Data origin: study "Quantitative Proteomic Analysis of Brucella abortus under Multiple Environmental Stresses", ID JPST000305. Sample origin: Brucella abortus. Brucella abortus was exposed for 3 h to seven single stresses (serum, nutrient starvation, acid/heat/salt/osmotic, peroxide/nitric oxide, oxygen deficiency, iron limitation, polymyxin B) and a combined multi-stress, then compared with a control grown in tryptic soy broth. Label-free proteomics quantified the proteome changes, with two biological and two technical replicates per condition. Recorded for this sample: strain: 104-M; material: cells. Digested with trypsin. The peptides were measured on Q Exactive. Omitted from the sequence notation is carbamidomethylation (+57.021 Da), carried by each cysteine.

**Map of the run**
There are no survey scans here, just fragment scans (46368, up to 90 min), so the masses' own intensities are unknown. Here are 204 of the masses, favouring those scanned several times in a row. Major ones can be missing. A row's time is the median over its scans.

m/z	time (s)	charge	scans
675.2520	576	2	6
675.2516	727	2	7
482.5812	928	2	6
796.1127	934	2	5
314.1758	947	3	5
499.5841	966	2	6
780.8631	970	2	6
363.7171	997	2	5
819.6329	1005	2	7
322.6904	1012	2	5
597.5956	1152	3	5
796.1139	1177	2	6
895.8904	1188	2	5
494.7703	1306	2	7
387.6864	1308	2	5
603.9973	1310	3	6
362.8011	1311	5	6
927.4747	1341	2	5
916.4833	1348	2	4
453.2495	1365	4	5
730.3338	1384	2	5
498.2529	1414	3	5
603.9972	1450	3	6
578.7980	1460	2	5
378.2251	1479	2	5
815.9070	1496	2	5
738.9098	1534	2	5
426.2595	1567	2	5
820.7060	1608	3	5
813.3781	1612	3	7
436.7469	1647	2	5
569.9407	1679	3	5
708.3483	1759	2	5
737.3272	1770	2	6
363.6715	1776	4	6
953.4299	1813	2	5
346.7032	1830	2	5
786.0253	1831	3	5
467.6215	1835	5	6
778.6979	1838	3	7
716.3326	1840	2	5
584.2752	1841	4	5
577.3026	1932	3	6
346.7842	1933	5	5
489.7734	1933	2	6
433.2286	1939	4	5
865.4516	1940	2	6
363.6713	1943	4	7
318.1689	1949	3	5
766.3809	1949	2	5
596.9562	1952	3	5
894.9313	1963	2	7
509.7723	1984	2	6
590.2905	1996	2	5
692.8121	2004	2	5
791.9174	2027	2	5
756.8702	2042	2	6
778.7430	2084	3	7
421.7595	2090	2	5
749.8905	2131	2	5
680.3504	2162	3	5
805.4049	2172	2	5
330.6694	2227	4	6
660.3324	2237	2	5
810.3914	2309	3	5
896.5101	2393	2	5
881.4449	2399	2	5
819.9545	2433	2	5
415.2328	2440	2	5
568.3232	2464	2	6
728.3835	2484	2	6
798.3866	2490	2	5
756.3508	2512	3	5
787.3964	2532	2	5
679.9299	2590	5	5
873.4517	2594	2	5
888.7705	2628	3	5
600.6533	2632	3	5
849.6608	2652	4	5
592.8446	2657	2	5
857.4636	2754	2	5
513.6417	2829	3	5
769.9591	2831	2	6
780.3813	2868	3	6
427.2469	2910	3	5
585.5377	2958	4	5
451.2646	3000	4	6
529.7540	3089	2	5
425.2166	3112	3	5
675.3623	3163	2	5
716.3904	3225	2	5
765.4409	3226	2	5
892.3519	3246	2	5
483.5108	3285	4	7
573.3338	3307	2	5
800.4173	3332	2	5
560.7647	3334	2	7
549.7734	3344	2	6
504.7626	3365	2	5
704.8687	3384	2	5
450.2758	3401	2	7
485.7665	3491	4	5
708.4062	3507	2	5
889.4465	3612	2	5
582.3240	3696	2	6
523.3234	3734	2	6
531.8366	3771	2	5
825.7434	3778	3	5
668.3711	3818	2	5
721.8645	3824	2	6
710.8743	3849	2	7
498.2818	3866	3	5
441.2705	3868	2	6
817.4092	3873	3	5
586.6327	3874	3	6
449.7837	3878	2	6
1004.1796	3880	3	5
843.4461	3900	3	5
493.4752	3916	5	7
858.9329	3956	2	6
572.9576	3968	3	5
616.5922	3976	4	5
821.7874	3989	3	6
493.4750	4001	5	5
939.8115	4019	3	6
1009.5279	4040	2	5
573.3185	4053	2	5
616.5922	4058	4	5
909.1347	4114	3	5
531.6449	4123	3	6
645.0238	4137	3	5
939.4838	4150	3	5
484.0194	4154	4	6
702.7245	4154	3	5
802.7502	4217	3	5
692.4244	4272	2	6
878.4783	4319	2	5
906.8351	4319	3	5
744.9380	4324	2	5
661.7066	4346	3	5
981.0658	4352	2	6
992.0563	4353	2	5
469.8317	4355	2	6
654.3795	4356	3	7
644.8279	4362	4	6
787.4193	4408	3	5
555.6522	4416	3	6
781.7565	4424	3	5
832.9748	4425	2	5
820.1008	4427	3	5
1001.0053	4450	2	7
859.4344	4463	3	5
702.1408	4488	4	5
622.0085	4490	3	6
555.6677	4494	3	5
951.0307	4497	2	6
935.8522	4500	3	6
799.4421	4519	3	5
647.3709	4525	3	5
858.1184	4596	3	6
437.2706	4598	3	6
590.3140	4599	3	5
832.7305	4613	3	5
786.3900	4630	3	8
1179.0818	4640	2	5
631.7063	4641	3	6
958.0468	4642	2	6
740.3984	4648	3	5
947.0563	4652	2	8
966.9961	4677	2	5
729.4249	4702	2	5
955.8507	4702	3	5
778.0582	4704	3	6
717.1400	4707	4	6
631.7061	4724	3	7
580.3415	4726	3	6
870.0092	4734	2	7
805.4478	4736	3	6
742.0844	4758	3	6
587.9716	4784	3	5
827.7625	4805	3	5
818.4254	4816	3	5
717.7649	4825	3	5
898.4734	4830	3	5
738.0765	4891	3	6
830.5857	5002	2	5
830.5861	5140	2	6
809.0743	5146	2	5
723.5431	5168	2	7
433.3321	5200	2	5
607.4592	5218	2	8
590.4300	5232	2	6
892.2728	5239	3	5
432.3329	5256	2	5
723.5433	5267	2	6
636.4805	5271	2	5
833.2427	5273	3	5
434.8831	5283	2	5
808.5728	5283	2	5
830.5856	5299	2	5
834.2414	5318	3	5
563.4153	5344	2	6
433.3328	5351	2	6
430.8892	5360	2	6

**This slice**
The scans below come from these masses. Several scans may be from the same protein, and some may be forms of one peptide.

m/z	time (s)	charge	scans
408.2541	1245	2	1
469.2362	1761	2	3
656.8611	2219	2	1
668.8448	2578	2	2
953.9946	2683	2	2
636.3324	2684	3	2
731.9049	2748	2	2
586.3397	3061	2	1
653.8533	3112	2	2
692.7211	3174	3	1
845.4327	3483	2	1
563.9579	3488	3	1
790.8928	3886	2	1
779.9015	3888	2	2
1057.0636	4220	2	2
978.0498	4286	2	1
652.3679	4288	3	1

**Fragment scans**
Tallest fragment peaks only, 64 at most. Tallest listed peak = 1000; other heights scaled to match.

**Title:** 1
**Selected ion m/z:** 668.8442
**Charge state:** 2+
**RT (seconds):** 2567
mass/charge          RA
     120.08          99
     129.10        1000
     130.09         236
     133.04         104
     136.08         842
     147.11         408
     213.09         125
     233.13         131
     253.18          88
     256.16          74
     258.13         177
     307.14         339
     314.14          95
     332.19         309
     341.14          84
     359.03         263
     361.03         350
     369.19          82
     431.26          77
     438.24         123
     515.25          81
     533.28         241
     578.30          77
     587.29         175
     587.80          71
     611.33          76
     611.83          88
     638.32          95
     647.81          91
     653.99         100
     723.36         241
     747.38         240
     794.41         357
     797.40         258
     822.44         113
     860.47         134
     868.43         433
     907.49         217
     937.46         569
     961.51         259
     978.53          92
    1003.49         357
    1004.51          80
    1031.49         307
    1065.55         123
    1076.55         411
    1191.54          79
Explained peaks: {"y1 +K": 147.11, "y4 +AGY": 438.24, "y6 +AE": 638.32, "y8 +AL": 822.44, "y9 +D": 937.46, "y10 +K": 1065.55, "y10++": 533.28, "y12++ +GV": 611.33, "b5": 515.25, "y1-H2O": 129.10, "y1-NH3": 130.09, "internal ALA": 256.16, "imm Y": 136.08, "y12++ M+1": 611.83}
Top hit: DGVKDALAEAGYK, almost certain, 99%

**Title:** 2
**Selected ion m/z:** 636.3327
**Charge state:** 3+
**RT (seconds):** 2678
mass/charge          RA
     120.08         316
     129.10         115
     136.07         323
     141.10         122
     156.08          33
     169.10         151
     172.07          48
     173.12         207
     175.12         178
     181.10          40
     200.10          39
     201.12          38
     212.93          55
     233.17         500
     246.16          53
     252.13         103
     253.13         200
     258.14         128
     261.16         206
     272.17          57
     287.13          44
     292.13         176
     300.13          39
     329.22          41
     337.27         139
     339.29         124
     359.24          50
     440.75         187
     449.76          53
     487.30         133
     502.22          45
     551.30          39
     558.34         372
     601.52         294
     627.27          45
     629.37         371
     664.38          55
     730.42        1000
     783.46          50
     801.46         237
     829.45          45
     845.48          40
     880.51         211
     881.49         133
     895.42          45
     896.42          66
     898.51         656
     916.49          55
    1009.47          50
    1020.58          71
Explained peaks: {"y1 +R": 175.12, "y2 +A": 246.16, "y3 +I": 359.24, "y4 +Q": 487.30, "y5 +A": 558.34, "y6 +A": 629.37, "y7 +T": 730.42, "y8 +A": 801.46, "y9 +P": 898.51, "y9++": 449.76, "b2 +FI": 261.16, "b8": 895.42, "b9 +N": 1009.47, "y8-H2O": 783.46, "y9-H2O": 880.51, "y9-NH3": 881.49, "y9-H2O++": 440.75, "a2": 233.17, "internal PA-CO": 141.10, "internal PA": 169.10, "internal GN": 172.07, "internal AQ": 200.10, "internal QSA": 287.13, "internal YQ": 292.13, "internal QGN": 300.13, "imm F": 120.08, "imm Y": 136.07}
Top hit: FIYQSAQGNPATAAQIAR, almost certain, 99%

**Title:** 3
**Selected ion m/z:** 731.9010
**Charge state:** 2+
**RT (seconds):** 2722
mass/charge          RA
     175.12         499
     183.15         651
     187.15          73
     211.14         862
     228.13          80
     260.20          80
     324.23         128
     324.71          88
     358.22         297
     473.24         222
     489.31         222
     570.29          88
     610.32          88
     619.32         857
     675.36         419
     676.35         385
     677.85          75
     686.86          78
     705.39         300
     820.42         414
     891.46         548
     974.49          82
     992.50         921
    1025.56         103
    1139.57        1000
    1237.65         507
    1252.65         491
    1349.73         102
Explained peaks: {"y1 +R": 175.12, "y4 +SVK": 489.31, "y6 +TD": 705.39, "y7 +D": 820.42, "y8 +A": 891.46, "y9 +T": 992.50, "y10 +F": 1139.57, "y10++": 570.29, "y11 +L": 1252.65, "y12 +P": 1349.73, "y12++": 675.36, "b2 +LP": 211.14, "b3 +L": 324.23, "b9": 974.49, "a2": 183.15, "internal PLF": 358.22}
Top hit: LPLFTADTDSVKR, almost certain, 99%

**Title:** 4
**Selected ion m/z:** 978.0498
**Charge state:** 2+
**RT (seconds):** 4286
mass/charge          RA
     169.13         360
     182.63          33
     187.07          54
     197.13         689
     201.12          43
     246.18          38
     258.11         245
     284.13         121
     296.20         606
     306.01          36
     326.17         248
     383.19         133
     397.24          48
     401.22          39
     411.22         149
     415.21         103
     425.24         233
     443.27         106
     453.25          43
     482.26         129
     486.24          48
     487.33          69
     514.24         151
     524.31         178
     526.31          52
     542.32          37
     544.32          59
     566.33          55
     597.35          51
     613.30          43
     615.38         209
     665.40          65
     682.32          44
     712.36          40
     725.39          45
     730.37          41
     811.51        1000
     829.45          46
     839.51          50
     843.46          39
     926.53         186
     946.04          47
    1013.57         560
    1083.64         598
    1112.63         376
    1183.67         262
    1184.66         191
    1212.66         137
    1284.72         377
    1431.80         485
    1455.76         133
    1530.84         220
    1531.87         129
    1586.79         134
Explained peaks: {"y2 +VK": 246.18, "y4 +QL": 487.33, "y6 +GA": 615.38, "y8 +PV": 811.51, "y9 +D": 926.53, "y10 +S": 1013.57, "y11 +V": 1112.63, "y12 +A": 1183.67, "y13 +T": 1284.72, "y14 +F": 1431.80, "y15 +V": 1530.84, "b3 +DIP": 326.17, "b4 +V": 425.24, "b5 +V": 524.31, "b8 +FTA": 843.46, "a2": 201.12, "a4": 397.24, "internal PV-CO": 169.13, "internal PV": 197.13, "internal PVV": 296.20, "internal PVVF": 443.27, "internal PVGAQ": 453.25, "internal PVVFT": 544.32, "internal PVGAQL": 566.33}
Top hit: DIPVVFTAVSDPVGAQLVK, almost certain, 99%

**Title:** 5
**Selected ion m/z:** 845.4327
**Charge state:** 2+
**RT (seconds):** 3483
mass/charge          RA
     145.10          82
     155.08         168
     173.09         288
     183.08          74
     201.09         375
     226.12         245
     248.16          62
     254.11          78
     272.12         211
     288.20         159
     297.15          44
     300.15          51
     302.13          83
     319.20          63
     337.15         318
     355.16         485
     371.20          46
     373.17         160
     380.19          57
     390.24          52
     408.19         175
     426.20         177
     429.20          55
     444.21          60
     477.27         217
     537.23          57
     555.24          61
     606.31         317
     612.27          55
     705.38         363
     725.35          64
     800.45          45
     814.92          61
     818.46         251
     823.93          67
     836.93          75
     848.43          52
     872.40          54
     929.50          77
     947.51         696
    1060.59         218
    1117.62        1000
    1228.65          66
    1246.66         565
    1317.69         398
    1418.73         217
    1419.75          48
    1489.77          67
Explained peaks: {"y2 +TK": 248.16, "y3 +A": 319.20, "y4 +A": 390.24, "y5 +S": 477.27, "y6 +E": 606.31, "y7 +V": 705.38, "y8 +I": 818.46, "y9 +E": 947.51, "y10 +I": 1060.59, "y11 +G": 1117.62, "y12 +E": 1246.66, "y13 +A": 1317.69, "y14 +T": 1418.73, "y15 +A": 1489.77, "b2 +EA": 201.09, "b3 +A": 272.12, "b4 +T": 373.17, "b5 +A": 444.21, "b9": 872.40, "y8-H2O": 800.45, "y9-H2O": 929.50, "y12-H2O": 1228.65, "b2-H2O": 183.08, "b3-H2O": 254.11, "b4-H2O": 355.16, "b5-H2O": 426.20, "b6-H2O": 555.24, "b7-H2O": 612.27, "b8-H2O": 725.35, "a2": 173.09, "internal TAE": 302.13, "internal EGIE": 429.20}
Top hit: EAATAEGIEIVESAATK, almost certain, 99%

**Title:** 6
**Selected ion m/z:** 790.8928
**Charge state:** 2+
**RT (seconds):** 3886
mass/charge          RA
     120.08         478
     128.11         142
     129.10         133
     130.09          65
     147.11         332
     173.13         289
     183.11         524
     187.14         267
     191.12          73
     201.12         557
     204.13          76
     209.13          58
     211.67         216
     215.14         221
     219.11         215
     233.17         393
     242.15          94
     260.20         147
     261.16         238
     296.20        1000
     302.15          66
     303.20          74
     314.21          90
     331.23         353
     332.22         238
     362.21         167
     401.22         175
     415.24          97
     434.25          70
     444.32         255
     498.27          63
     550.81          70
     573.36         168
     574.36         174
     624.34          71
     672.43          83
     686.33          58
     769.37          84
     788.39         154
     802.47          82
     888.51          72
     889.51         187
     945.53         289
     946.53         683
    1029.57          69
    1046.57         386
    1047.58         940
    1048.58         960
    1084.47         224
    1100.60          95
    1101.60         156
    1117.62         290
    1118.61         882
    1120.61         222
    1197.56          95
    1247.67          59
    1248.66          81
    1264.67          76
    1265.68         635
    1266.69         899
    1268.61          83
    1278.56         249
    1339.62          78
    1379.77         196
Explained peaks: {"y1 +K": 147.11, "y2 +G": 204.13, "y3 +V": 303.20, "y9": 1084.47, "y10 +L": 1197.56, "y12 +AA": 1339.62, "b3 +GAL": 242.15, "y1-H2O": 129.10, "y1-NH3": 130.09, "imm F": 120.08}
Top hit: GALAALGFNYYDVGK plus a sodium ion in place of a proton (+21.982 Da), site not determined, about even, 40% or anything else, about even, 60%

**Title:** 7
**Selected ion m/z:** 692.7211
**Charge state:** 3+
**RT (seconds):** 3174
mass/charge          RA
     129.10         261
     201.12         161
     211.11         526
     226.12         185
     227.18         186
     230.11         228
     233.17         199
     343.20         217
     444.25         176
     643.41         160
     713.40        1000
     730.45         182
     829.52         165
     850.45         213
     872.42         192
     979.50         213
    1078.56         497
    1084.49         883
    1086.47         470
Explained peaks: {"y7": 713.40, "y8 +H": 850.45, "y9 +E": 979.50, "y10 +V": 1078.56, "b3 +KDV": 343.20, "b4 +T": 444.25, "b2-H2O": 226.12, "internal VT": 201.12}
Top hit: KDVTVAVTAIVEHPALDAAR, highly likely, 90%

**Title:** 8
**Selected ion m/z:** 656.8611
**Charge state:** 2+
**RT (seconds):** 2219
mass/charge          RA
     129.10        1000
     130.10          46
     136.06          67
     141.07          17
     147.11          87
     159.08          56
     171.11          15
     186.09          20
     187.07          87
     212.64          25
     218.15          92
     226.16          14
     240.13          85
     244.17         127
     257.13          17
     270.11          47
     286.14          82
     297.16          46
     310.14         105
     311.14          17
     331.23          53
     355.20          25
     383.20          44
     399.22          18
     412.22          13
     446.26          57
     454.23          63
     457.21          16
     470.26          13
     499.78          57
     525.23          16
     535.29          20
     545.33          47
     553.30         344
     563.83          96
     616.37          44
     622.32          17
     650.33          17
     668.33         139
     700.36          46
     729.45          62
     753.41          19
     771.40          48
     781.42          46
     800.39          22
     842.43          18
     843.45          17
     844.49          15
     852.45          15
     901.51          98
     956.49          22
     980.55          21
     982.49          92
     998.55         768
Explained peaks: {"y1 +K": 147.11, "y2 +A": 218.15, "y3 +I": 331.23, "y4 +D": 446.26, "y5 +V": 545.33, "y6 +A": 616.37, "y7 +I": 729.45, "y8 +D": 844.49, "y9 +G": 901.51, "y10 +P": 998.55, "y10++": 499.78, "y11++ +K": 563.83, "b2 +GE": 187.07, "b4 +KP": 412.22, "b10": 982.49, "y1-H2O": 129.10, "y10-H2O": 980.55, "b3-H2O": 297.16, "a2": 159.08, "internal AV": 171.11, "internal KP": 226.16, "internal PGD": 270.11, "internal EKP": 355.20, "internal DIAV": 399.22, "internal PGDIA": 454.23}
Top hit: GEKPGDIAVDIAK, almost certain, 99%
Probably co-isolated: GEVANAAFPPDPK, charge 2, m/z 656.83; its peaks: y2 244.17, b3 286.14, y5 553.30, y6 700.36, y7 771.40, y9 956.49

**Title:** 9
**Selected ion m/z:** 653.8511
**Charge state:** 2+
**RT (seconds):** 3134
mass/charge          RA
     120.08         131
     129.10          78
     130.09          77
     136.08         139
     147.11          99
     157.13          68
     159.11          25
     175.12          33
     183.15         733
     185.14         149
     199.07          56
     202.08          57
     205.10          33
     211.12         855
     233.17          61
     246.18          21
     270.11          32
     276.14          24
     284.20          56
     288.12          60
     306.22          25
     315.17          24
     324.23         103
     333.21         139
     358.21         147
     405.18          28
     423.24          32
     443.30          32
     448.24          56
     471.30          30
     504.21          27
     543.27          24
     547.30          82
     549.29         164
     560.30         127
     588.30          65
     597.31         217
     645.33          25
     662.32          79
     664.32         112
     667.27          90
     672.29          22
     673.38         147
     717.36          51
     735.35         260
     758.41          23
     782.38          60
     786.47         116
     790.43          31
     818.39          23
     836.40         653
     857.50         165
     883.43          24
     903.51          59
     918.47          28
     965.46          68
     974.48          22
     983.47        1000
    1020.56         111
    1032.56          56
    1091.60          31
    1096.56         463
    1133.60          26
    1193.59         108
Compared with scan 3, this peptide measures about 156.10 Da lighter. The peaks in common include that scan's b3 and b9. Shifted by that mass: scan 3's y4 to 333.21 (y3 here), y6 to 549.29 (y5 here), y7 to 664.32 (y6 here), y8 to 735.35 (y7 here), y9 to 836.40 (y8 here).
Explained peaks: {"y1 +K": 147.11, "y2 +V": 246.18, "y3 +S": 333.21, "y4 +D": 448.24, "y5 +T": 549.29, "y6 +D": 664.32, "y7 +A": 735.35, "y8 +T": 836.40, "y9 +F": 983.47, "y10 +L": 1096.56, "y11++ +P": 597.31, "b3 +LPL": 324.23, "b4 +F": 471.30, "b7 +TAD": 758.41, "b9 +TD": 974.48, "y1-H2O": 129.10, "y1-NH3": 130.09, "y8-H2O": 818.39, "y9-H2O": 965.46, "y11-H2O++": 588.30, "b3-H2O": 306.22, "a2": 183.15, "a4": 443.30, "p-NH3++": 645.33, "internal TAD-H2O": 270.11, "internal TAD": 288.12, "internal PLF": 358.21, "imm F": 120.08}
Top hit: LPLFTADTDSVK, almost certain, 99%
Probably co-isolated: IAVLEADNTELKDQMLR, charge 3, m/z 653.68; its peaks: y1 175.12, b3 284.20, y4 547.30, y5 662.32, y6 790.43, y7 903.51, y8 1032.56, y9 1133.60

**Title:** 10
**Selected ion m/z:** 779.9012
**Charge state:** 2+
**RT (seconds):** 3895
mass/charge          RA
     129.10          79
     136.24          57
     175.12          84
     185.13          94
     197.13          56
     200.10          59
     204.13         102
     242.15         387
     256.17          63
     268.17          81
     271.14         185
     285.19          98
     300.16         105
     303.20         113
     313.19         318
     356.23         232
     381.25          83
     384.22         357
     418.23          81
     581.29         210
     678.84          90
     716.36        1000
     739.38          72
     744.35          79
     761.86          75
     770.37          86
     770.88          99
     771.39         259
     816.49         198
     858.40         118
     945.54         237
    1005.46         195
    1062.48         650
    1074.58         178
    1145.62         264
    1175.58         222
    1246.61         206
Explained peaks: {"y2 +GK": 204.13, "y3 +V": 303.20, "y4 +D": 418.23, "y5 +Y": 581.29, "y6 +Y": 744.35, "y7 +N": 858.40, "y8 +F": 1005.46, "y9 +G": 1062.48, "y10 +L": 1175.58, "y11 +A": 1246.61, "b3 +GAL": 242.15, "b4 +A": 313.19, "b5 +A": 384.22, "y1-H2O": 129.10, "y3-H2O": 285.19, "a5": 356.23, "p-H2O++": 770.88, "p-NH3++": 771.39, "internal AL": 185.13, "internal ALA": 256.17}
Top hit: GALAALGFNYYDVGK, almost certain, 99%

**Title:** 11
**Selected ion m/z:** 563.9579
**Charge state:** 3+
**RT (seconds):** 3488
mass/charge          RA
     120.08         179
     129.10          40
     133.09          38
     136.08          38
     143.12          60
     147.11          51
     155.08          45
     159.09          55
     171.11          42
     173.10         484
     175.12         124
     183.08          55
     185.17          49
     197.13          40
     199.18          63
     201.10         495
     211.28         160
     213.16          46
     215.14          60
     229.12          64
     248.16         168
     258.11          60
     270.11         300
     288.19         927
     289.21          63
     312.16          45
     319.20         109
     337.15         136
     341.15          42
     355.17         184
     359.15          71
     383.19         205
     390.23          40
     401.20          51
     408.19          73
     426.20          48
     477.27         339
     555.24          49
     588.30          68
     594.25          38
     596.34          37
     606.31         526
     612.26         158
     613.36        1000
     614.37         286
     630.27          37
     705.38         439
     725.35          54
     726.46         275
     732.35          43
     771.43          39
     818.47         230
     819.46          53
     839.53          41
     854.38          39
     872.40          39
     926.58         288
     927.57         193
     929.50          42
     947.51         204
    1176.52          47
Same neutral mass as scan 5, at another charge and at about the same time. The peaks in common include that scan's y2, y3, y4, y5, y6, y7, y8 and y9.
Explained peaks: {"y1 +K": 147.11, "y2 +T": 248.16, "y3 +A": 319.20, "y4 +A": 390.23, "y5 +S": 477.27, "y6 +E": 606.31, "y7 +V": 705.38, "y8 +I": 818.47, "y9 +E": 947.51, "b7": 630.27, "b9 +IE": 872.40, "y1-H2O": 129.10, "y6-H2O": 588.30, "y9-H2O": 929.50, "b2-H2O": 183.08, "b5-H2O": 426.20, "b6-H2O": 555.24, "b7-H2O": 612.26, "b8-H2O": 725.35, "b9-H2O": 854.38, "internal AEG": 258.11, "internal TAEG": 359.15}
Top hit: EAATAEGIEIVESAATK, almost certain, 99%

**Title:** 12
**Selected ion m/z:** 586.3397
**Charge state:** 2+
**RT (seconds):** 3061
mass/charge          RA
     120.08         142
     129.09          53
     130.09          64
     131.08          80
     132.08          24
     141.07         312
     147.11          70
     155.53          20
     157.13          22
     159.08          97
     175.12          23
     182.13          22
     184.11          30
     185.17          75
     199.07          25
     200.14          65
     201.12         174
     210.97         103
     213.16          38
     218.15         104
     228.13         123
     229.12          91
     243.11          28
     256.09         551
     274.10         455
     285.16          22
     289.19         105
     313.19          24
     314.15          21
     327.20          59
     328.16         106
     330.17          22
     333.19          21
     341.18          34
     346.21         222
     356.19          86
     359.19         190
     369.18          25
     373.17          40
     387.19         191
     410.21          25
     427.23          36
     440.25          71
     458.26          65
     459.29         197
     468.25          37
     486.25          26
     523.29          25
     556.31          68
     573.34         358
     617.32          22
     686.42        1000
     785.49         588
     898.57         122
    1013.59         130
Explained peaks: {"y1 +K": 147.11, "y2 +A": 218.15, "y3 +A": 289.19, "y4 +G": 346.21, "y5 +L": 459.29, "y6 +N": 573.34, "y7 +I": 686.42, "y8 +V": 785.49, "y9 +L": 898.57, "y10 +D": 1013.59, "b2 +GT": 159.08, "b3 +D": 274.10, "b4 +L": 387.19, "b5 +V": 486.25, "y1-NH3": 130.09, "y2-H2O": 200.14, "y2-NH3": 201.12, "y6-NH3": 556.31, "b2-H2O": 141.07, "b3-H2O": 256.09, "b4-H2O": 369.18, "b5-H2O": 468.25, "a2": 131.08, "a4": 359.19, "a5": 458.26, "internal LV-CO": 185.17, "internal LV": 213.16, "internal IN": 228.13, "internal DL": 229.12, "internal NLG": 285.16, "internal LGAA": 313.19, "internal VIN": 327.20, "internal TDL": 330.17, "internal NLGA": 356.19}
Top hit: GTDLVINLGAAK, almost certain, 99%

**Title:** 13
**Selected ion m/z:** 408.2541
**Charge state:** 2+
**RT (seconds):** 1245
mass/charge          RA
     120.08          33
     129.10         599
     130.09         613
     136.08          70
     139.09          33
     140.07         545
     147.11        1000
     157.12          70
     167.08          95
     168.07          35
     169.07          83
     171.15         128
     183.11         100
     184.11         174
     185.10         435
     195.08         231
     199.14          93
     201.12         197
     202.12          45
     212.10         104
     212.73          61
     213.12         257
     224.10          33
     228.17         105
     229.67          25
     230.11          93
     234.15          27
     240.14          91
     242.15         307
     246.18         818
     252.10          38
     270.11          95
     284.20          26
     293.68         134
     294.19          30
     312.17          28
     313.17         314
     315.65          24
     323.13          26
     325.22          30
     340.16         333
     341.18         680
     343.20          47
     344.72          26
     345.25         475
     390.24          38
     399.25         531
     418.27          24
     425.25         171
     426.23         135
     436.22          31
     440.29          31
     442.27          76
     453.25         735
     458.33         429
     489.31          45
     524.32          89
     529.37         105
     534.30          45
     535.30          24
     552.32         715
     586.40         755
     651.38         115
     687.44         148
Explained peaks: {"y1 +K": 147.11, "y2 +V": 246.18, "y3 +V": 345.25, "y4 +I": 458.33, "y4++": 229.67, "y5 +A": 529.37, "y6 +G": 586.40, "y7 +T": 687.44, "b2 +QT": 230.11, "y1-H2O": 129.10, "y1-NH3": 130.09, "y2-H2O": 228.17, "b2-H2O": 212.10, "b3-NH3": 270.11, "b4-H2O": 340.16, "b5-H2O": 453.25, "b6-H2O": 552.32, "b7-H2O": 651.38, "a2": 202.12, "p-H2O++": 399.25, "internal VV-CO": 171.15, "internal VV": 199.14, "internal GAI": 242.15, "internal AIV": 284.20, "internal TGAI": 343.20}
Top hit: QTGAIVVK, almost certain, 99%

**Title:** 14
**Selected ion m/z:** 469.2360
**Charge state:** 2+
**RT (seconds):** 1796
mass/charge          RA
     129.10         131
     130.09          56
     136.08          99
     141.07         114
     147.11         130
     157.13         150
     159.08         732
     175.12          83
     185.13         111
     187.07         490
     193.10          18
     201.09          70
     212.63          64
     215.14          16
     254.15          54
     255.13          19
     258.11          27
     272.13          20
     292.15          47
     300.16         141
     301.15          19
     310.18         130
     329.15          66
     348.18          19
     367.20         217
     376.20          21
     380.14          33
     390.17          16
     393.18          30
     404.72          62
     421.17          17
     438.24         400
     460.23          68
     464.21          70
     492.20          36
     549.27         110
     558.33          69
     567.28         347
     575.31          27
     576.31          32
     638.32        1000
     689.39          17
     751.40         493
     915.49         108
Relative to scan 1, the neutral mass is about 399.22 Da lighter. The peaks in common include scan 1's y1, y4 and y6.
Explained peaks: {"y1 +K": 147.11, "y2 +Y": 310.18, "y3 +G": 367.20, "y4 +A": 438.24, "y5 +E": 567.28, "y6 +A": 638.32, "y7 +L": 751.40, "y7++": 376.20, "b2 +DA": 187.07, "b3 +L": 300.16, "y1-H2O": 129.10, "y1-NH3": 130.09, "y5-H2O": 549.27, "a2": 159.08, "p-H2O++": 460.23, "internal AL-CO": 157.13, "internal AL": 185.13, "internal AE": 201.09, "internal EAG": 258.11, "internal AEA": 272.13, "internal AEAG": 329.15, "imm Y": 136.08}
Top hit: DALAEAGYK, almost certain, 99%

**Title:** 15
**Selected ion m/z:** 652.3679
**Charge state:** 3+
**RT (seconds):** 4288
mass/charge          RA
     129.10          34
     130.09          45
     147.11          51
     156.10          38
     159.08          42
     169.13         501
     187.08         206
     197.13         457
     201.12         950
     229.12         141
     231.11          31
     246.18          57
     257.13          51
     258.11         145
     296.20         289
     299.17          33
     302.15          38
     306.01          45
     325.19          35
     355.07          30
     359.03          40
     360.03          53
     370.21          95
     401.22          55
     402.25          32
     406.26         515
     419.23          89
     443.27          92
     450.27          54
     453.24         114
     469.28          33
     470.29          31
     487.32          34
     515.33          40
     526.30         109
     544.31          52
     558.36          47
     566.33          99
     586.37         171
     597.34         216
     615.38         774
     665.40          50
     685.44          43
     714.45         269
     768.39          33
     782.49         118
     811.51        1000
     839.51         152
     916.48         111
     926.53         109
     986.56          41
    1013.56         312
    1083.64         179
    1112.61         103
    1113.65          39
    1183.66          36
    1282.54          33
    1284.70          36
Same neutral mass as scan 4, in a different charge state and at about the same time. The peaks in common include scan 4's y4, y6, y8, y9, y10, y11, y12 and y13.
Explained peaks: {"y1 +K": 147.11, "y2 +V": 246.18, "y4 +QL": 487.32, "y5 +A": 558.36, "y6 +G": 615.38, "y7 +V": 714.45, "y8 +P": 811.51, "y8++": 406.26, "y9 +D": 926.53, "y10 +S": 1013.56, "y11 +V": 1112.61, "y12 +A": 1183.66, "y13 +T": 1284.70, "b2 +DI": 229.12, "y1-H2O": 129.10, "y1-NH3": 130.09, "y4-NH3": 470.29, "a2": 201.12, "internal PV-CO": 169.13, "internal PV": 197.13, "internal GAQ": 257.13, "internal PVV": 296.20, "internal PVGA": 325.19, "internal GAQL": 370.21, "internal VFTA": 419.23, "internal PVVF": 443.27, "internal PVGAQ": 453.24, "internal PVVFT": 544.31, "internal PVGAQL": 566.33}
Top hit: DIPVVFTAVSDPVGAQLVK, almost certain, 99%

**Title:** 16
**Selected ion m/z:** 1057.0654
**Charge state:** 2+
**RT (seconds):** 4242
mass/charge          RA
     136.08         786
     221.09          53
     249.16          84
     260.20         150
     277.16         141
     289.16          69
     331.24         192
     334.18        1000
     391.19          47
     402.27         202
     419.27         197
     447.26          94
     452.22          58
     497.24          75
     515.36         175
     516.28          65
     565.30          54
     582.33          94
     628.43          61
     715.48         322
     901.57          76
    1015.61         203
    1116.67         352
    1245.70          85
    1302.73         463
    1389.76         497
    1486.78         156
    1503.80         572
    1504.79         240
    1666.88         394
Explained peaks: {"y2 +LK": 260.20, "y3 +A": 331.24, "y4 +A": 402.27, "y5 +L": 515.36, "y6 +L": 628.43, "y7 +S": 715.48, "y9 +SV": 901.57, "y10 +N": 1015.61, "y11 +T": 1116.67, "y12 +E": 1245.70, "y13 +G": 1302.73, "y14 +S": 1389.76, "y15 +N": 1503.80, "y16 +Y": 1666.88, "b3 +LGY": 334.18, "b4 +L": 447.26, "y15-NH3": 1486.78, "a4": 419.27, "internal GY": 221.09, "internal YL-CO": 249.16, "internal YL": 277.16, "internal GYLY": 497.24, "imm Y": 136.08}
Top hit: LGYLYNSGETNSVSLLAALK, almost certain, 99%

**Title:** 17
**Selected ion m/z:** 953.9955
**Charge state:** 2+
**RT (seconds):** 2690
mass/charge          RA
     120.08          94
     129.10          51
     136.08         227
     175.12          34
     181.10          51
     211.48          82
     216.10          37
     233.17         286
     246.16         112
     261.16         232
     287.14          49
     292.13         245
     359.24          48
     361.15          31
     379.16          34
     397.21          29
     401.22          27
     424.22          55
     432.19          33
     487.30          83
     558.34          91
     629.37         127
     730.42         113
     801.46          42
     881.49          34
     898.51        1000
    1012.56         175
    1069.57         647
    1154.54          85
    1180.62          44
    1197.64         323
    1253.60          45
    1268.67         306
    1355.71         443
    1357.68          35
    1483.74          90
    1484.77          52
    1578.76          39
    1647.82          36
Same neutral mass as scan 2, at another charge and at about the same time. Recurring here: that scan's y2, y3, y4, y5, y6, y7, y8 and y9.
Explained peaks: {"y1 +R": 175.12, "y2 +A": 246.16, "y3 +I": 359.24, "y4 +Q": 487.30, "y5 +A": 558.34, "y6 +A": 629.37, "y7 +T": 730.42, "y8 +A": 801.46, "y9 +P": 898.51, "y10 +N": 1012.56, "y11 +G": 1069.57, "y12 +Q": 1197.64, "y13 +A": 1268.67, "y14 +S": 1355.71, "b2 +FI": 261.16, "b3 +Y": 424.22, "y9-NH3": 881.49, "y12-NH3": 1180.62, "a2": 233.17, "internal QS": 216.10, "internal QSA": 287.14, "internal YQ": 292.13, "internal YQS-H2O": 361.15, "internal YQS": 379.16, "imm F": 120.08, "imm Y": 136.08}
Top hit: FIYQSAQGNPATAAQIAR, almost certain, 99%

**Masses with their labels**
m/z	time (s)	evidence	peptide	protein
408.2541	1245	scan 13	QTGAIVVK	ABC transporter, periplasmic substrate-binding protein, hypothetical (Q57AK5)
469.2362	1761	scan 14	DALAEAGYK	ABC transporter, periplasmic substrate-binding protein, hypothetical (Q57AK5)
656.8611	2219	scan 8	GEKPGDIAVDIAK	ABC transporter, periplasmic substrate-binding protein, hypothetical (Q57AK5)
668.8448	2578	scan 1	DGVKDALAEAGYK	ABC transporter, periplasmic substrate-binding protein, hypothetical (Q57AK5)
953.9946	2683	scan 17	FIYQSAQGNPATAAQIAR	ABC transporter, periplasmic substrate-binding protein, hypothetical (Q57AK5)
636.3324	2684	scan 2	FIYQSAQGNPATAAQIAR	ABC transporter, periplasmic substrate-binding protein, hypothetical (Q57AK5)
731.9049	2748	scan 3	LPLFTADTDSVKR	ABC transporter, periplasmic substrate-binding protein, hypothetical (Q57AK5)
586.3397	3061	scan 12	GTDLVINLGAAK	ABC transporter, periplasmic substrate-binding protein, hypothetical (Q57AK5)
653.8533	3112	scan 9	LPLFTADTDSVK	ABC transporter, periplasmic substrate-binding protein, hypothetical (Q57AK5)
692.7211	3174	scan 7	KDVTVAVTAIVEHPALDAAR	ABC transporter, periplasmic substrate-binding protein, hypothetical (Q57AK5)
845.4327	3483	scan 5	EAATAEGIEIVESAATK	ABC transporter, periplasmic substrate-binding protein, hypothetical (Q57AK5)
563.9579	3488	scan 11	EAATAEGIEIVESAATK	ABC transporter, periplasmic substrate-binding protein, hypothetical (Q57AK5)
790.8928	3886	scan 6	GALAALGFNYYDVGK and a sodium ion in place of a proton (+21.982 Da), position not fixed by the fragments (only a guess)	ABC transporter, periplasmic substrate-binding protein, hypothetical (Q57AK5), if the peptide is right
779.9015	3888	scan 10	GALAALGFNYYDVGK	ABC transporter, periplasmic substrate-binding protein, hypothetical (Q57AK5)
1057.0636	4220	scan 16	LGYLYNSGETNSVSLLAALK	ABC transporter, periplasmic substrate-binding protein, hypothetical (Q57AK5)
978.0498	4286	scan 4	DIPVVFTAVSDPVGAQLVK	ABC transporter, periplasmic substrate-binding protein, hypothetical (Q57AK5)
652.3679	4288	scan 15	DIPVVFTAVSDPVGAQLVK	ABC transporter, periplasmic substrate-binding protein, hypothetical (Q57AK5)

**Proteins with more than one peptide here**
- Scans 1, 2, 3, 4, 5, 7, 8, 9, 10, 11, 12, 13, 14, 15, 16 and 17: 13 peptides of ABC transporter, periplasmic substrate-binding protein, hypothetical (BruAb1_2028, Q57AK5). These scans cover residues 25-57, 64-81, 108-126, 161-197, 239-274 and 278-302 of its 321 residues. Scan 6 may belong here too.